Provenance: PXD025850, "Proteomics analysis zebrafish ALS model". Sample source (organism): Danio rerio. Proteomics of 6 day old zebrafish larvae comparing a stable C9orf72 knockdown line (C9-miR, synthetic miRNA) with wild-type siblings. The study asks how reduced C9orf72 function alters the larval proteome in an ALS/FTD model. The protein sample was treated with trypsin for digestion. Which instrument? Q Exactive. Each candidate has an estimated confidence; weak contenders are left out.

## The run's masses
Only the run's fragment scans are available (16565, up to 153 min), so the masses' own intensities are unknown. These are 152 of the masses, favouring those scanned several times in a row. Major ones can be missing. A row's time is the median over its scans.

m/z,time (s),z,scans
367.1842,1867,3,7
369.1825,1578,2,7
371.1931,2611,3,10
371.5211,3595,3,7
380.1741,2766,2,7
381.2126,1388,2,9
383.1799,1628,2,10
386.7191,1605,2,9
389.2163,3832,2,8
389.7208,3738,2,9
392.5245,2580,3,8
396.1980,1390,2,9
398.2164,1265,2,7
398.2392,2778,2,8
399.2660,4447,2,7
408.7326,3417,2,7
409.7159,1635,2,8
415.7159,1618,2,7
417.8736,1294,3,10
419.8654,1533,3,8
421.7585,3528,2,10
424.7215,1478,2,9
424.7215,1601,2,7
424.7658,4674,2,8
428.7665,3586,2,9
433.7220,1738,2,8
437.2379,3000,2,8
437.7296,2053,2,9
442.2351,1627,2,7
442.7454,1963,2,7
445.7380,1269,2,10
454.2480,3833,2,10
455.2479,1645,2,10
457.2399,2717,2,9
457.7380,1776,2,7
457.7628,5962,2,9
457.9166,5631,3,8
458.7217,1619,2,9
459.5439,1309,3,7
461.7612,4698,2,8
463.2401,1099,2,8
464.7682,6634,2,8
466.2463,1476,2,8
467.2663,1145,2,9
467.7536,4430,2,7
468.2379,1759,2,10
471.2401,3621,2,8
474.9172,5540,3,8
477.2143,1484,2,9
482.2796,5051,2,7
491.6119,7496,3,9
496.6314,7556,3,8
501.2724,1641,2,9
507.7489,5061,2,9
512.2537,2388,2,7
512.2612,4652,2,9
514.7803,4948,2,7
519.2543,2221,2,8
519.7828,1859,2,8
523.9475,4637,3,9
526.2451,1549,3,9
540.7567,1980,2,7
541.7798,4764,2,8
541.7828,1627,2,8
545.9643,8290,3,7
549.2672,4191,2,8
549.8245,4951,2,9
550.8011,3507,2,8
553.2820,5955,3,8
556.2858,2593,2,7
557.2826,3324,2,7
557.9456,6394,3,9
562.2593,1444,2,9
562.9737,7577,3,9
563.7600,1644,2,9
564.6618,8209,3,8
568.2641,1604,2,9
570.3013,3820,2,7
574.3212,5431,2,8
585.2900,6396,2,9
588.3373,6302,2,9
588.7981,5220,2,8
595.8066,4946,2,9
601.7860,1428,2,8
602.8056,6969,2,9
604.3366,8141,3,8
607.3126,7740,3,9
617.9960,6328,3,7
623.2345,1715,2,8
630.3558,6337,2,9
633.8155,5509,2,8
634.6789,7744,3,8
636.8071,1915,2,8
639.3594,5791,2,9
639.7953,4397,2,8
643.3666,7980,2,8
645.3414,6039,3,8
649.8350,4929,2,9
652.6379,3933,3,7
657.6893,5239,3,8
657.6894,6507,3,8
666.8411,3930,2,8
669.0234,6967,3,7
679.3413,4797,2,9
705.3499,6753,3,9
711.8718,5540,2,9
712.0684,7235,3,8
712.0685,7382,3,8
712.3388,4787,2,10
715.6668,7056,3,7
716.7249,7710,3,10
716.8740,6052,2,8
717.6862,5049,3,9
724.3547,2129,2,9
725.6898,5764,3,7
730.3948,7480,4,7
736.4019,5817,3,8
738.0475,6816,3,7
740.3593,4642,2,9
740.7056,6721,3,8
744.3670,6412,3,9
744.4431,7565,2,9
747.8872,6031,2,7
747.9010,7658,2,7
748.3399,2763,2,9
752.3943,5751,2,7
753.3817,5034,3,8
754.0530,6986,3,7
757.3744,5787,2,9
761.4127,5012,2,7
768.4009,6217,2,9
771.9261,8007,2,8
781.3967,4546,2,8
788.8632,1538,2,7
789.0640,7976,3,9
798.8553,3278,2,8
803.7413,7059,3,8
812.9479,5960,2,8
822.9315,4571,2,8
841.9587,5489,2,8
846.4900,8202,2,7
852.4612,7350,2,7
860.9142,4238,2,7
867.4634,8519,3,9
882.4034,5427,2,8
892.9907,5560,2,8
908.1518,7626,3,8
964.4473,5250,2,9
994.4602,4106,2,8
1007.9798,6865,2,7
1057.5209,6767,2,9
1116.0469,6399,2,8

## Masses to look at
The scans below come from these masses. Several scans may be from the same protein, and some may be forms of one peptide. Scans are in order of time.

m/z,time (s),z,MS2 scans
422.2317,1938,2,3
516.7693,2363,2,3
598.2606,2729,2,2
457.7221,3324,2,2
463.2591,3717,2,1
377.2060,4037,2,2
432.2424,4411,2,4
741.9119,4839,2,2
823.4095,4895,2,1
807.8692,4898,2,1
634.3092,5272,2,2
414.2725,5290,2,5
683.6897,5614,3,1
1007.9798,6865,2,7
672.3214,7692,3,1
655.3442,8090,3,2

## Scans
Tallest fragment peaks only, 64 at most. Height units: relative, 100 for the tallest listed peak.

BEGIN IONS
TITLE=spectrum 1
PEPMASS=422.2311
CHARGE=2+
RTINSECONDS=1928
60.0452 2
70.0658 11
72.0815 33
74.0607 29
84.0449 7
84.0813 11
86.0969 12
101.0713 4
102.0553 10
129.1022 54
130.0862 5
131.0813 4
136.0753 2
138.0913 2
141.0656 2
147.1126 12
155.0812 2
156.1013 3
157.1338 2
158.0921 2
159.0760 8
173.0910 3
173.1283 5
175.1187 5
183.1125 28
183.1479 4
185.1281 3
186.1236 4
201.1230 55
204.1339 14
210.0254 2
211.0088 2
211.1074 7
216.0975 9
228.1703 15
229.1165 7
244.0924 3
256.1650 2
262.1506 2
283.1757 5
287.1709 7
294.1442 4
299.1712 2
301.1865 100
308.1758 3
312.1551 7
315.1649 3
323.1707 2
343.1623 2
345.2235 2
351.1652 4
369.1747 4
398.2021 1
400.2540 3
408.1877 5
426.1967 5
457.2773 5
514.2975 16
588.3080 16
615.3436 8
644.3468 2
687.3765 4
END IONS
Potential peptides:
1) EVTGGVPGK (secure)
Peak labels: 70.0658 = immonium P, 72.0815 = immonium V, 74.0607 = immonium T, 84.0449 = immonium E-H2O, 84.0813 = immonium K-NH3, 102.0553 = a1, 129.1022 = y1-H2O, 130.0862 = y1-NH3, 131.0813 = internal TG-CO, 141.0656 = internal TG-H2O, 147.1126 = y1, 155.0812 = internal PG, 159.0760 = internal TG, 186.1236 = y2-H2O, 201.1230 = a2, 204.1339 = y2, 211.1074 = b2-H2O, 216.0975 = internal TGG, 229.1165 = b2, 283.1757 = y3-H2O, 299.1712 = y7-H2O++, 301.1865 = y3, 308.1758 = y7++, 312.1551 = b3-H2O, 315.1649 = internal VTGG, 369.1747 = b4-H2O, 400.2540 = y4, 426.1967 = b5-H2O, 457.2773 = y5, 514.2975 = y6, 615.3436 = y7

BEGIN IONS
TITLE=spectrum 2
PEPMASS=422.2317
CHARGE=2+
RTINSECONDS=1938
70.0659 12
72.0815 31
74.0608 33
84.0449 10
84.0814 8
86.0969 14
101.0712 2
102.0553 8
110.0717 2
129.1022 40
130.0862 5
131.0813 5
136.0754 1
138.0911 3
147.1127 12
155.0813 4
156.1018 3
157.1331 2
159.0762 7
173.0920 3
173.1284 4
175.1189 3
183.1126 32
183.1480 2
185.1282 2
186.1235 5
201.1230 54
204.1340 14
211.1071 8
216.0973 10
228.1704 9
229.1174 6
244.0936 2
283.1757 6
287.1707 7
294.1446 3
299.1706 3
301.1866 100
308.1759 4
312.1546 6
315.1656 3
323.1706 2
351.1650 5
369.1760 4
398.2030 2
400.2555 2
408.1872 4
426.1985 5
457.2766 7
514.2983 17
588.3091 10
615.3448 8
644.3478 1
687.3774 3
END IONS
Same precursor as scan 1 and at about the same time. Recurring here: scan 1's y1, y2, y3, y4, y5, y6, y7 and y7++.
Potential peptides:
1) EVTGGVPGK (secure)
Peak labels: 70.0659 = immonium P, 72.0815 = immonium V, 74.0608 = immonium T, 84.0449 = immonium E-H2O, 84.0814 = immonium K-NH3, 102.0553 = a1, 129.1022 = y1-H2O, 130.0862 = y1-NH3, 131.0813 = internal TG-CO, 147.1127 = y1, 155.0813 = internal PG, 159.0762 = internal TG, 186.1235 = y2-H2O, 201.1230 = a2, 204.1340 = y2, 211.1071 = b2-H2O, 216.0973 = internal TGG, 229.1174 = b2, 283.1757 = y3-H2O, 299.1706 = y7-H2O++, 301.1866 = y3, 308.1759 = y7++, 312.1546 = b3-H2O, 315.1656 = internal VTGG, 369.1760 = b4-H2O, 400.2555 = y4, 426.1985 = b5-H2O, 457.2766 = y5, 514.2983 = y6, 615.3448 = y7

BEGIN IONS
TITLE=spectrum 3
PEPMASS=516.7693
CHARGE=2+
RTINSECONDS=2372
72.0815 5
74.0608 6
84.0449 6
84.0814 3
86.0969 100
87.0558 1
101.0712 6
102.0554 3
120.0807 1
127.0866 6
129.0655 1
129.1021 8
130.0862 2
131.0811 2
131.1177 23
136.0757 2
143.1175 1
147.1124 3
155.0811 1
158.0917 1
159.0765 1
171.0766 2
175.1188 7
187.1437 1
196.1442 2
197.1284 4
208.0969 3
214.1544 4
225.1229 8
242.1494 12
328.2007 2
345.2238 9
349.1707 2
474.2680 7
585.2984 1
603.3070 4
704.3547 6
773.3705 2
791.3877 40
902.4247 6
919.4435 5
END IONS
Potential peptides:
1) IQSTEEGIR (secure)
Peak labels: 74.0608 = immonium T, 84.0449 = immonium E-H2O, 86.0969 = immonium L/I, 101.0712 = immonium Q, 102.0554 = immonium E, 158.0917 = y1-NH3, 175.1188 = y1, 214.1544 = a2, 225.1229 = b2-NH3, 242.1494 = b2, 328.2007 = y3-NH3, 345.2238 = y3, 474.2680 = y4, 585.2984 = y5-H2O, 603.3070 = y5, 704.3547 = y6, 773.3705 = y7-H2O, 791.3877 = y7, 902.4247 = y8-NH3, 919.4435 = y8

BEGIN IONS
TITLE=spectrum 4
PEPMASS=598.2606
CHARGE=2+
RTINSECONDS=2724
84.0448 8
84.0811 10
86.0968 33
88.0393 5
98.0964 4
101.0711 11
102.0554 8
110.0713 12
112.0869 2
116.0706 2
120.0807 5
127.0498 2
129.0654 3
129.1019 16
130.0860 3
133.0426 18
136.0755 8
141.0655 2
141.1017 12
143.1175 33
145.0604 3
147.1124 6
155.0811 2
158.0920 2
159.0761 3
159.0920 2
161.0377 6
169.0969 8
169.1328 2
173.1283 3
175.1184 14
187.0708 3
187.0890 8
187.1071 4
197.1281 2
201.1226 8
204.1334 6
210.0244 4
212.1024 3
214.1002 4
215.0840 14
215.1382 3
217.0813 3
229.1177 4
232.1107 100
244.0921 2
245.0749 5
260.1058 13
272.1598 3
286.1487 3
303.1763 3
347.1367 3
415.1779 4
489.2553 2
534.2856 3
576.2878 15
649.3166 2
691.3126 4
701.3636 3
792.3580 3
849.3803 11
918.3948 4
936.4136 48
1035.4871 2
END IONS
Potential peptides:
1) C(cam)VSGTDSWQR (secure)
Peak labels: 84.0448 = immonium Q-NH3, 88.0393 = immonium D, 101.0711 = immonium Q, 112.0869 = immonium R-NH3, 127.0498 = internal SG-H2O, 133.0426 = a1, 141.0655 = internal GT-H2O, 145.0604 = internal SG, 158.0920 = y1-NH3, 159.0761 = internal GT, 159.0920 = immonium W, 169.0969 = internal VS-H2O, 175.1184 = y1, 187.1071 = internal VS, 217.0813 = internal TD, 232.1107 = a2, 260.1058 = b2, 286.1487 = y2-NH3, 303.1763 = y2, 347.1367 = b3, 489.2553 = y3, 576.2878 = y4, 691.3126 = y5, 792.3580 = y6, 849.3803 = y7, 918.3948 = y8-H2O, 936.4136 = y8, 1035.4871 = y9

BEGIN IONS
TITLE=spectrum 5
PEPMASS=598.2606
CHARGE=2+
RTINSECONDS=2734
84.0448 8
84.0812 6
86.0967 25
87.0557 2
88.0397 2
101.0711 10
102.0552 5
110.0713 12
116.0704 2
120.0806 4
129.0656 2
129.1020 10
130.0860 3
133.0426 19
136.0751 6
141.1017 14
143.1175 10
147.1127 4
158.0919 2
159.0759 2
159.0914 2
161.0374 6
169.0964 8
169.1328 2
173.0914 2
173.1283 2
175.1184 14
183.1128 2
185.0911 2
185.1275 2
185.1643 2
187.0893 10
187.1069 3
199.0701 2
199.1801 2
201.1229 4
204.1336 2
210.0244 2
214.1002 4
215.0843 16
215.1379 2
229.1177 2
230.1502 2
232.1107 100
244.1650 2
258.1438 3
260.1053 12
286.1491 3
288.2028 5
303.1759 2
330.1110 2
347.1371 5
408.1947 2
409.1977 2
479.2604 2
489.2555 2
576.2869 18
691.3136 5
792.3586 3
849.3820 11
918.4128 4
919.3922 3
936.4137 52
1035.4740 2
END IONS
Same precursor as scan 4 and at about the same time. Shared peaks include scan 4's y2, y3, y4, y5, y6, y7, y8 and y9.
Potential peptides:
1) C(cam)VSGTDSWQR (secure)
Peak labels: 84.0448 = immonium Q-NH3, 88.0397 = immonium D, 101.0711 = immonium Q, 133.0426 = a1, 158.0919 = y1-NH3, 159.0759 = internal GT, 159.0914 = immonium W, 169.0964 = internal VS-H2O, 175.1184 = y1, 187.1069 = internal VS, 232.1107 = a2, 260.1053 = b2, 286.1491 = y2-NH3, 303.1759 = y2, 347.1371 = b3, 489.2555 = y3, 576.2869 = y4, 691.3136 = y5, 792.3586 = y6, 849.3820 = y7, 919.3922 = y8-NH3, 936.4137 = y8, 1035.4740 = y9

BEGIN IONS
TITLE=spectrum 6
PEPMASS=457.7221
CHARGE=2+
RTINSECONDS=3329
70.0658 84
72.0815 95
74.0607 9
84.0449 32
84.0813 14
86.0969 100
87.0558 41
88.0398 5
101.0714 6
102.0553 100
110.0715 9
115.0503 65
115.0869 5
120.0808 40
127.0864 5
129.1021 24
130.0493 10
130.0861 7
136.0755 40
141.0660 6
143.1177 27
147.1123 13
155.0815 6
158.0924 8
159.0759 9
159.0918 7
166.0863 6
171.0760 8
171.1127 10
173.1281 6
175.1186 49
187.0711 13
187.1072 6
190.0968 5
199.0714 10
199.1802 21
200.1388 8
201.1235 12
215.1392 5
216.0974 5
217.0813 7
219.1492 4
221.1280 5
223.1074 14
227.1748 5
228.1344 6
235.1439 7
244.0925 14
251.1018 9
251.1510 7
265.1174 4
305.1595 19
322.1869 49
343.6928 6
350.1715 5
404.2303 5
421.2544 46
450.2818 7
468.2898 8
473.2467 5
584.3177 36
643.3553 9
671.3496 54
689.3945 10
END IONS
Potential peptides:
1) GGESYVFR (secure)
Peak labels: 72.0815 = immonium V, 84.0449 = immonium E-H2O, 87.0558 = a2, 102.0553 = immonium E, 115.0503 = b2, 120.0808 = immonium F, 136.0755 = immonium Y, 158.0924 = y1-NH3, 159.0759 = internal GE-CO, 175.1186 = y1, 187.0711 = internal GE, 199.0714 = internal ES-H2O, 216.0974 = a3, 217.0813 = internal ES, 223.1074 = internal SY-CO, 244.0925 = b3, 251.1018 = internal SY, 305.1595 = y2-NH3, 322.1869 = y2, 350.1715 = internal SYV, 404.2303 = y3-NH3, 421.2544 = y3, 584.3177 = y4, 671.3496 = y5

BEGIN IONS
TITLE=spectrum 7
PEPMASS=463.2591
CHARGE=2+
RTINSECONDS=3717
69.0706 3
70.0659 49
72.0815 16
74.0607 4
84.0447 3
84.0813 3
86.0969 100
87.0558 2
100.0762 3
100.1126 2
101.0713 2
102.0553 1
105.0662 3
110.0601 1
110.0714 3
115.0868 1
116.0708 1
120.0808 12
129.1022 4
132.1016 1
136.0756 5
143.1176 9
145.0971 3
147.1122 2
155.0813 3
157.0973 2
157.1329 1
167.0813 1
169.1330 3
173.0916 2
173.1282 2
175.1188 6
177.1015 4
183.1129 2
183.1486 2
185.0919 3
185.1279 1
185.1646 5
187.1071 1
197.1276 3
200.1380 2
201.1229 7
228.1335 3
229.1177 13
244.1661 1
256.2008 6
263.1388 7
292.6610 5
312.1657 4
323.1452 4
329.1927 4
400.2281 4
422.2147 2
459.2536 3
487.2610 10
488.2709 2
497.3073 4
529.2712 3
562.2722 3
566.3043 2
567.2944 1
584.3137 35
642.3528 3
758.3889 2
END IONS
Potential peptides:
1) LDIPSAPGR (secure)
Peak labels: 70.0659 = immonium P, 86.0969 = immonium L/I, 155.0813 = internal PG, 157.0973 = internal PS-CO, 167.0813 = internal PS-H2O, 175.1188 = y1, 185.0919 = internal PS, 201.1229 = a2, 229.1177 = b2, 292.6610 = y6++, 312.1657 = y3-NH3, 329.1927 = y3, 400.2281 = y4, 487.2610 = y5, 566.3043 = y6-H2O, 584.3137 = y6

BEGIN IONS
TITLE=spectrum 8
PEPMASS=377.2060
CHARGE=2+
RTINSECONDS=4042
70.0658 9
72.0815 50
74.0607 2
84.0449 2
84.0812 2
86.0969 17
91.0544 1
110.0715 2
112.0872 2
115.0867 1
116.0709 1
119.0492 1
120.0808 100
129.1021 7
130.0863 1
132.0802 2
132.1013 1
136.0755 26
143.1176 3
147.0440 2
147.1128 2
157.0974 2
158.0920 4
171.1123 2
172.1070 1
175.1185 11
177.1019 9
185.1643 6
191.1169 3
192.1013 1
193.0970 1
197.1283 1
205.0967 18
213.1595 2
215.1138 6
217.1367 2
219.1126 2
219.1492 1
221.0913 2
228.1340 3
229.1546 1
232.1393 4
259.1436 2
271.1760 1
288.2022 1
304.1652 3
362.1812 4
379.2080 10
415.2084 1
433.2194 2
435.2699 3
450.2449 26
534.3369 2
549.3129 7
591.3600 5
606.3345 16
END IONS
Potential peptides:
1) FGVAFGR (secure)
Peak labels: 72.0815 = immonium V, 112.0872 = immonium R-NH3, 120.0808 = immonium F, 129.1021 = internal GV-CO, 143.1176 = internal VA-CO, 157.0974 = internal GV, 158.0920 = y1-NH3, 171.1123 = internal VA, 175.1185 = y1, 177.1019 = a2, 191.1169 = internal AF-CO, 205.0967 = b2, 215.1138 = y2-NH3, 219.1126 = internal AF, 228.1340 = internal GVA, 232.1393 = y2, 304.1652 = b3, 362.1812 = y3-NH3, 379.2080 = y3, 433.2194 = y4-NH3, 450.2449 = y4, 549.3129 = y5, 606.3345 = y6

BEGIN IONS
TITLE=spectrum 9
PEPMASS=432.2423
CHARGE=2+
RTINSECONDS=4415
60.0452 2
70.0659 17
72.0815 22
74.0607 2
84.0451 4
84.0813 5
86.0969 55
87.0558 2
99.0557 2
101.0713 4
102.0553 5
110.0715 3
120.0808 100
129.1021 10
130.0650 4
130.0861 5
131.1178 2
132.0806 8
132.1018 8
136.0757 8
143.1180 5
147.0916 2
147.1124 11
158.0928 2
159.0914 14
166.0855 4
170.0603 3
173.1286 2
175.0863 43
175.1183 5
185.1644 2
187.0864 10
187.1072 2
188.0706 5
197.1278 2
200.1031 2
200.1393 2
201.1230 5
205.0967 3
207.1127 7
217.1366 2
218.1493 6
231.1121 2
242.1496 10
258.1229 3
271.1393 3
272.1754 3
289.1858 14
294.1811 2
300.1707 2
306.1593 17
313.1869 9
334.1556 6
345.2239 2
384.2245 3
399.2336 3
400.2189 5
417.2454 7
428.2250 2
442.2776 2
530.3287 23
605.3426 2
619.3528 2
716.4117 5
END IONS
Potential peptides:
1) FWLQAAK (secure)
Peak labels: 84.0451 = immonium Q-NH3, 84.0813 = immonium K-NH3, 86.0969 = immonium L/I, 101.0713 = immonium Q, 120.0808 = immonium F, 129.1021 = y1-H2O, 130.0861 = y1-NH3, 147.1124 = y1, 159.0914 = immonium W, 200.1031 = internal QA, 200.1393 = y2-H2O, 201.1230 = y2-NH3, 218.1493 = y2, 242.1496 = internal LQ, 271.1393 = internal QAA, 272.1754 = internal WL-CO, 289.1858 = y3, 300.1707 = internal WL, 306.1593 = a2, 313.1869 = internal LQA, 334.1556 = b2, 384.2245 = internal LQAA, 399.2336 = y4-H2O, 400.2189 = y4-NH3, 417.2454 = y4, 428.2250 = internal WLQ, 530.3287 = y5, 716.4117 = y6

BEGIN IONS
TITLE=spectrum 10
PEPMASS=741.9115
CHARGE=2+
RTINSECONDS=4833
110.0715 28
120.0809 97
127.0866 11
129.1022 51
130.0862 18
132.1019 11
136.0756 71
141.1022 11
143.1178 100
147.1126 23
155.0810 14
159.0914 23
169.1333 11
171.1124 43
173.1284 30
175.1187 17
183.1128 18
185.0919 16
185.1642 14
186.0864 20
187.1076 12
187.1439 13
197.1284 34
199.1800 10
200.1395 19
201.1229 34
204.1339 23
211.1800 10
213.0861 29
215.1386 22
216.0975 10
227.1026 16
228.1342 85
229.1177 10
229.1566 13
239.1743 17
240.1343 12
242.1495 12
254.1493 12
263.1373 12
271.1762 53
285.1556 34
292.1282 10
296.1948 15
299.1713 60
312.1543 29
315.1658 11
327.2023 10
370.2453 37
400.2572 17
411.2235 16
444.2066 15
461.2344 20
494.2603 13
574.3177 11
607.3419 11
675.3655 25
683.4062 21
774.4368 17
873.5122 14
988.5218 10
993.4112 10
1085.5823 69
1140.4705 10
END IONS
Potential peptides:
1) VAGGLPDVVTIQEGK (secure)
Peak labels: 129.1022 = y1-H2O, 130.0862 = y1-NH3, 143.1178 = a2, 147.1126 = y1, 171.1124 = b2, 186.0864 = internal AGG, 187.1076 = y2-NH3, 200.1395 = a3, 204.1339 = y2, 228.1342 = b3, 285.1556 = b4, 299.1713 = internal AGGL, 312.1543 = internal PDV, 315.1658 = y3-H2O, 411.2235 = internal PDVV, 444.2066 = y4-NH3, 461.2344 = y4, 574.3177 = y5, 675.3655 = y6, 774.4368 = y7, 988.5218 = y9, 1085.5823 = y10

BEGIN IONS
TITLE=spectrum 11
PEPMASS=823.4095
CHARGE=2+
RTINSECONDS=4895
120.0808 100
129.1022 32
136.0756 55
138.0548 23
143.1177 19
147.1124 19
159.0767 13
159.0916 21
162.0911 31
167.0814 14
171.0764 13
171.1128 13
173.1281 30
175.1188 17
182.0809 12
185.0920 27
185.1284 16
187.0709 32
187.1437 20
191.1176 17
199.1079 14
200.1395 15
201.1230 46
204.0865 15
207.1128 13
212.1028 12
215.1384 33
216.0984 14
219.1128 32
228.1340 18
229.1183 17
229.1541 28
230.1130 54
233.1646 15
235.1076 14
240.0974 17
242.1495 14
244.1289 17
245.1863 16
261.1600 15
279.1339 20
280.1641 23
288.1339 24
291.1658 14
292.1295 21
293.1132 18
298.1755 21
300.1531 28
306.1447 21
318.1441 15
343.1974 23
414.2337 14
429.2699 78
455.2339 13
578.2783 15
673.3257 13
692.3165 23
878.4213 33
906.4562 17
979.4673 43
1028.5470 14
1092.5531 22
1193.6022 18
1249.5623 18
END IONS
Potential peptides:
1) FASFTITSVNTADSGK (secure)
Peak labels: 120.0808 = immonium F, 129.1022 = y1-H2O, 147.1124 = y1, 191.1176 = a2, 219.1128 = b2, 288.1339 = b3-H2O, 291.1658 = y3, 306.1447 = b3, 578.2783 = y6, 692.3165 = y7, 878.4213 = y9, 979.4673 = y10, 1092.5531 = y11, 1193.6022 = y12

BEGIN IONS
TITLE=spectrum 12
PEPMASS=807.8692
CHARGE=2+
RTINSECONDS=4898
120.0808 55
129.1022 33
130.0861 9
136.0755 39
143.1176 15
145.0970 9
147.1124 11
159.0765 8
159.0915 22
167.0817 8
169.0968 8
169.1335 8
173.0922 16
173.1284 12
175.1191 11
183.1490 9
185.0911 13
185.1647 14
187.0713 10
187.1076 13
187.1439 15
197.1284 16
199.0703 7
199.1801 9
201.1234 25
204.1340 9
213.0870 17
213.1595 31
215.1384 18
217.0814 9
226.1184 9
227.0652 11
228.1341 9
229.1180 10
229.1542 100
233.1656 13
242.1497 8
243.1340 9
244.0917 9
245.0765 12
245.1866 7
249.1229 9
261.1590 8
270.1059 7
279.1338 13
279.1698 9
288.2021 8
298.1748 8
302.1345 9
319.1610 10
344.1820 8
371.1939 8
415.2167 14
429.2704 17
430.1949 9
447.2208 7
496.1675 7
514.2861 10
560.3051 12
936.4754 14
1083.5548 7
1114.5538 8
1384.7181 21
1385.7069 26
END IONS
Potential peptides:
1) EDEGTFTFQLQDGK (secure)
Peak labels: 120.0808 = immonium F, 129.1022 = y1-H2O, 130.0861 = y1-NH3, 147.1124 = y1, 187.1076 = y2-NH3, 204.1340 = y2, 217.0814 = a2, 227.0652 = b2-H2O, 245.0765 = b2, 302.1345 = y3-NH3, 319.1610 = y3, 430.1949 = y4-NH3, 447.2208 = y4, 560.3051 = y5, 936.4754 = y8, 1083.5548 = y9

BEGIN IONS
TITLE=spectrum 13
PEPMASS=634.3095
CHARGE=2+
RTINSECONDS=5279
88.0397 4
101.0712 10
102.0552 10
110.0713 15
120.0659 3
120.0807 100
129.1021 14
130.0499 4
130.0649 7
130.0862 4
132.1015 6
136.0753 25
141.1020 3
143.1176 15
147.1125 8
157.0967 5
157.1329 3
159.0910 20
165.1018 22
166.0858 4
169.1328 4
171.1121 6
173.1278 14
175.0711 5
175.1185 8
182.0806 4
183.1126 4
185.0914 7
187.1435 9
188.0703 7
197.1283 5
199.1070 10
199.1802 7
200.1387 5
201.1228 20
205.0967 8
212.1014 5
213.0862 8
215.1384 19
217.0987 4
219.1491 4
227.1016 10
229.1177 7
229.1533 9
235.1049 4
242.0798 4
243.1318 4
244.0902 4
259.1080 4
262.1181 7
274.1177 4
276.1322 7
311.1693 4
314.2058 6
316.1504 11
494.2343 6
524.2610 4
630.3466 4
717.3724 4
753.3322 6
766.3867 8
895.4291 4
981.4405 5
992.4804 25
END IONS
Potential peptides:
1) FQPEIEWYR (secure)
Peak labels: 101.0712 = immonium Q, 102.0552 = immonium E, 120.0807 = immonium F, 136.0753 = immonium Y, 159.0910 = immonium W, 175.1185 = y1, 259.1080 = b2-NH3, 276.1322 = b2, 524.2610 = y3, 766.3867 = y5, 895.4291 = y6, 992.4804 = y7

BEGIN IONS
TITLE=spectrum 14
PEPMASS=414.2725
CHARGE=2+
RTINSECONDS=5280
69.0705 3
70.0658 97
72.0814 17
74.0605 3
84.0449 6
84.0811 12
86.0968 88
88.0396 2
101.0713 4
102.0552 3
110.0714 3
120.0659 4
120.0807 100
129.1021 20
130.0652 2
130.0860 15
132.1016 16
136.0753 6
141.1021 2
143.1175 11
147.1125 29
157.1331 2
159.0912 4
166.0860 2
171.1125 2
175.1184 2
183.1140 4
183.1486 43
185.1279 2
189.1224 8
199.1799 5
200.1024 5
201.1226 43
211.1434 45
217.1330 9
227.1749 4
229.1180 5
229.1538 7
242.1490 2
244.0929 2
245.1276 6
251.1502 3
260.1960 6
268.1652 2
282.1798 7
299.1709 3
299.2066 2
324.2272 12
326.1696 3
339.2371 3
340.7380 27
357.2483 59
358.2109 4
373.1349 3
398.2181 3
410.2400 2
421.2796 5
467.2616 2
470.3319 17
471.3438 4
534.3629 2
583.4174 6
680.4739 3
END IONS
Potential peptides:
1) FPIIPLK (probable)
Peak labels: 70.0658 = immonium P, 84.0811 = immonium K-NH3, 86.0968 = immonium L/I, 120.0807 = immonium F, 129.1021 = y1-H2O, 130.0860 = y1-NH3, 147.1125 = y1, 183.1486 = internal PI-CO, 199.1799 = internal II-CO, 211.1434 = internal PI, 217.1330 = a2, 227.1749 = internal II, 245.1276 = b2, 260.1960 = y2, 324.2272 = internal PII, 339.2371 = y3-H2O, 340.7380 = y6++, 357.2483 = y3, 358.2109 = b3, 421.2796 = internal PIIP, 470.3319 = y4, 534.3629 = internal PIIPL, 583.4174 = y5, 680.4739 = y6

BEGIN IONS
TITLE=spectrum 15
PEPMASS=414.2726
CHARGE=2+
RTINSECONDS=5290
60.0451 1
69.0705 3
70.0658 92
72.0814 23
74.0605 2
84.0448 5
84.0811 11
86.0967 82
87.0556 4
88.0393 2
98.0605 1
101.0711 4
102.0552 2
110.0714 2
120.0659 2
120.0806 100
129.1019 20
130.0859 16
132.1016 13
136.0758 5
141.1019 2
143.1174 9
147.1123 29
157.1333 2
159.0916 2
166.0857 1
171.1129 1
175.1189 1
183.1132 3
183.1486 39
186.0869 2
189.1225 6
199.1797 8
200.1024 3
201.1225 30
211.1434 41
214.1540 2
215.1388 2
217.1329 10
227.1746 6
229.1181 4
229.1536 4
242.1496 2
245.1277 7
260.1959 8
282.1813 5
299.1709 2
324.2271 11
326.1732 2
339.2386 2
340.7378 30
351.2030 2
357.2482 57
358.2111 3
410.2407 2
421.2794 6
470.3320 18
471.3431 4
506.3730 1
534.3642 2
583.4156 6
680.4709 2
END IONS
The same precursor as scan 14 and at about the same time. Recurring here: scan 14's b3, y1, y2, y3, y4, y5, y6 and y6++.
Potential peptides:
1) FPIIPLK (probable)
Peak labels: 70.0658 = immonium P, 84.0811 = immonium K-NH3, 86.0967 = immonium L/I, 120.0806 = immonium F, 129.1019 = y1-H2O, 130.0859 = y1-NH3, 147.1123 = y1, 183.1486 = internal PI-CO, 199.1797 = internal II-CO, 211.1434 = internal PI, 217.1329 = a2, 227.1746 = internal II, 245.1277 = b2, 260.1959 = y2, 324.2271 = internal PII, 339.2386 = y3-H2O, 340.7378 = y6++, 357.2482 = y3, 358.2111 = b3, 421.2794 = internal PIIP, 470.3320 = y4, 534.3642 = internal PIIPL, 583.4156 = y5, 680.4709 = y6

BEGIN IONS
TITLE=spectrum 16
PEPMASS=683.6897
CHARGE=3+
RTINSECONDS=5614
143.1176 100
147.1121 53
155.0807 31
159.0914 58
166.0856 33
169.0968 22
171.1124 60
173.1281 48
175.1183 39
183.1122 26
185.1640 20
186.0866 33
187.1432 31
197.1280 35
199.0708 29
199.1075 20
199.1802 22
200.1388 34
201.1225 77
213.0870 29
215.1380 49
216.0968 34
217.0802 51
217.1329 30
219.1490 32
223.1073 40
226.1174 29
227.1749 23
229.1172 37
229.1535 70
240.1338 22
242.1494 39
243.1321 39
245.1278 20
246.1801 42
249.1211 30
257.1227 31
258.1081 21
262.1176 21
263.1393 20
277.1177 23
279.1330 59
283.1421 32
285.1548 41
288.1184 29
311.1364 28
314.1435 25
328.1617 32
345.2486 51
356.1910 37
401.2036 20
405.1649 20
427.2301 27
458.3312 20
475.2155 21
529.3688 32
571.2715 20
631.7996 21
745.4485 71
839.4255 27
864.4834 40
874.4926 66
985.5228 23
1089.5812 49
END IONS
Potential peptides:
1) AVNAAGISEFSQESEAIVVK (secure)
Peak labels: 143.1176 = a2, 147.1121 = y1, 171.1124 = b2, 173.1281 = y3++, 229.1535 = y2-NH3, 242.1494 = internal AGI, 246.1801 = y2, 257.1227 = internal NAA, 285.1548 = b3, 288.1184 = internal SEA, 314.1435 = internal NAAG, 345.2486 = y3, 356.1910 = b4, 401.2036 = internal SEAI, 427.2301 = b5, 458.3312 = y4, 529.3688 = y5, 745.4485 = y7, 874.4926 = y8, 985.5228 = y9-NH3, 1089.5812 = y10

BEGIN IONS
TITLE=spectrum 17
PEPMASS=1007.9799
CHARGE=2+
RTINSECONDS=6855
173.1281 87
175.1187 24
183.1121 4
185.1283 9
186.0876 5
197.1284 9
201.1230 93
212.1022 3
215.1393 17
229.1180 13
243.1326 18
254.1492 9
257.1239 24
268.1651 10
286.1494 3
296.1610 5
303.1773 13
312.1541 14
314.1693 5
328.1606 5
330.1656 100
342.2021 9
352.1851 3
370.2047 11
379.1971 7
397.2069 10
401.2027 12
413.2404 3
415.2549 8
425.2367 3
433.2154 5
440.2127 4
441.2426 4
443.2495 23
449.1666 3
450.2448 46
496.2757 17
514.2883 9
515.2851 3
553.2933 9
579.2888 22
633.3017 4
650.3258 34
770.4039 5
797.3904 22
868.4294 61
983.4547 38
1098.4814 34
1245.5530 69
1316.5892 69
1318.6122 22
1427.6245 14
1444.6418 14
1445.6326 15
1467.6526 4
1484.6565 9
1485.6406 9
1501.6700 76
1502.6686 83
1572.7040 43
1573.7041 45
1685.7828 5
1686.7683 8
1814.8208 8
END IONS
Potential peptides:
1) TVELAGQAFDDAFAEFQR (secure)
Peak labels: 173.1281 = a2, 175.1187 = y1, 183.1121 = b2-H2O, 185.1283 = internal LA, 186.0876 = internal GQ, 201.1230 = b2, 215.1393 = internal EL-CO, 229.1180 = internal VE, 243.1326 = internal EL, 257.1239 = internal AGQ, 286.1494 = y2-NH3, 296.1610 = internal ELA-H2O, 303.1773 = y2, 312.1541 = b3-H2O, 314.1693 = internal ELA, 328.1606 = internal AGQA, 330.1656 = b3, 342.2021 = internal VEL, 370.2047 = internal LAGQ, 413.2404 = internal VELA, 415.2549 = a4, 425.2367 = b4-H2O, 433.2154 = y3-NH3, 443.2495 = b4, 449.1666 = internal AFDD, 450.2448 = y3, 496.2757 = b5-H2O, 514.2883 = b5, 553.2933 = b6-H2O, 579.2888 = y4, 633.3017 = y5-NH3, 650.3258 = y5, 770.4039 = b8, 797.3904 = y6, 868.4294 = y7, 983.4547 = y8, 1098.4814 = y9, 1245.5530 = y10, 1316.5892 = y11, 1427.6245 = y12-NH3, 1444.6418 = y12, 1501.6700 = y13, 1502.6686 = y13 isotope, 1572.7040 = y14, 1573.7041 = y14 isotope, 1685.7828 = y15, 1814.8208 = y16

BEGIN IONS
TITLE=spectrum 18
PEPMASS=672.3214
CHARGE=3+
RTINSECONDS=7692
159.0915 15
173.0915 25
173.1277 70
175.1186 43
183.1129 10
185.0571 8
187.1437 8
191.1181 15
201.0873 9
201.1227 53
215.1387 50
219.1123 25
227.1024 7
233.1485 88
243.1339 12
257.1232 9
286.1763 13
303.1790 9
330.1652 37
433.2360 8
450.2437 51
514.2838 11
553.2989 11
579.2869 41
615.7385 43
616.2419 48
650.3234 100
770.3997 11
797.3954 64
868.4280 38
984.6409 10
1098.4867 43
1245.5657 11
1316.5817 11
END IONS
The same neutral mass as scan 17, at another charge, but 14 min later. Recurring here: scan 17's y3, y4, y5, y6, y7, y9, y10 and y11.
Potential peptides:
1) TVELAGQAFDDAFAEFQR (secure)
Peak labels: 173.0915 = internal AE-CO, 173.1277 = a2, 175.1186 = y1, 183.1129 = b2-H2O, 191.1181 = internal AF-CO, 201.0873 = internal AE, 201.1227 = b2, 215.1387 = internal EL-CO, 219.1123 = internal AF, 243.1339 = internal EL, 257.1232 = internal AGQ, 303.1790 = y2, 330.1652 = b3, 450.2437 = y3, 514.2838 = b5, 553.2989 = b6-H2O, 579.2869 = y4, 650.3234 = y5, 770.3997 = b8, 797.3954 = y6, 868.4280 = y7, 1098.4867 = y9, 1245.5657 = y10, 1316.5817 = y11

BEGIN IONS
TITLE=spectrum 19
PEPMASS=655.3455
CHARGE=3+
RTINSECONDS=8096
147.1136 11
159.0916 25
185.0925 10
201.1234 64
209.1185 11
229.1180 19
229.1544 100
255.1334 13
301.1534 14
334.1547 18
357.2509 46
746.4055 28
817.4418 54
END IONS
Potential peptides:
1) DLMNQVFSVIANSSTPLK (probable)
Peak labels: 147.1136 = y1, 201.1234 = a2, 229.1180 = b2, 357.2509 = y3, 746.4055 = y7, 817.4418 = y8

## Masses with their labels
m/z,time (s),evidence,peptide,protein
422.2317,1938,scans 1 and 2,EVTGGVPGK,myom1b
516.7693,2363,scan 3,IQSTEEGIR,myom1b
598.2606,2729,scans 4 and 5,C(cam)VSGTDSWQR,myom1b
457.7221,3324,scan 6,GGESYVFR,myom1b
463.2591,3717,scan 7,LDIPSAPGR,myom1b
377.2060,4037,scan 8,FGVAFGR,myom1b
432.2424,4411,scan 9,FWLQAAK,myom1b
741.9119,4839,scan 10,VAGGLPDVVTIQEGK,myom1b
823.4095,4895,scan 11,FASFTITSVNTADSGK,myom1b
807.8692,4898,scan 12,EDEGTFTFQLQDGK,myom1b
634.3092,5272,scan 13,FQPEIEWYR,myom1b
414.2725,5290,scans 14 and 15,FPIIPLK,myom1b
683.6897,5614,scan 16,AVNAAGISEFSQESEAIVVK,myom1b
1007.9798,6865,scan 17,TVELAGQAFDDAFAEFQR,myom1b
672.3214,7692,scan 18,TVELAGQAFDDAFAEFQR,myom1b
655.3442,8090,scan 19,DLMNQVFSVIANSSTPLK,myom1b

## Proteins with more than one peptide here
- Scans 1, 2, 3, 4, 5, 6, 7, 8, 9, 10, 11, 12, 13, 14, 15, 16, 17, 18 and 19: 15 peptides of Myomesin-1 (myom1b, A0A8M6Z7G3). These scans cover residues 300-306, 326-334, 563-572, 623-631, 700-719, 771-779, 904-911, 1038-1044, 1059-1065, 1108-1121, 1247-1273, 1340-1357, 1371-1385 and 1425-1440 of its 1646 residues.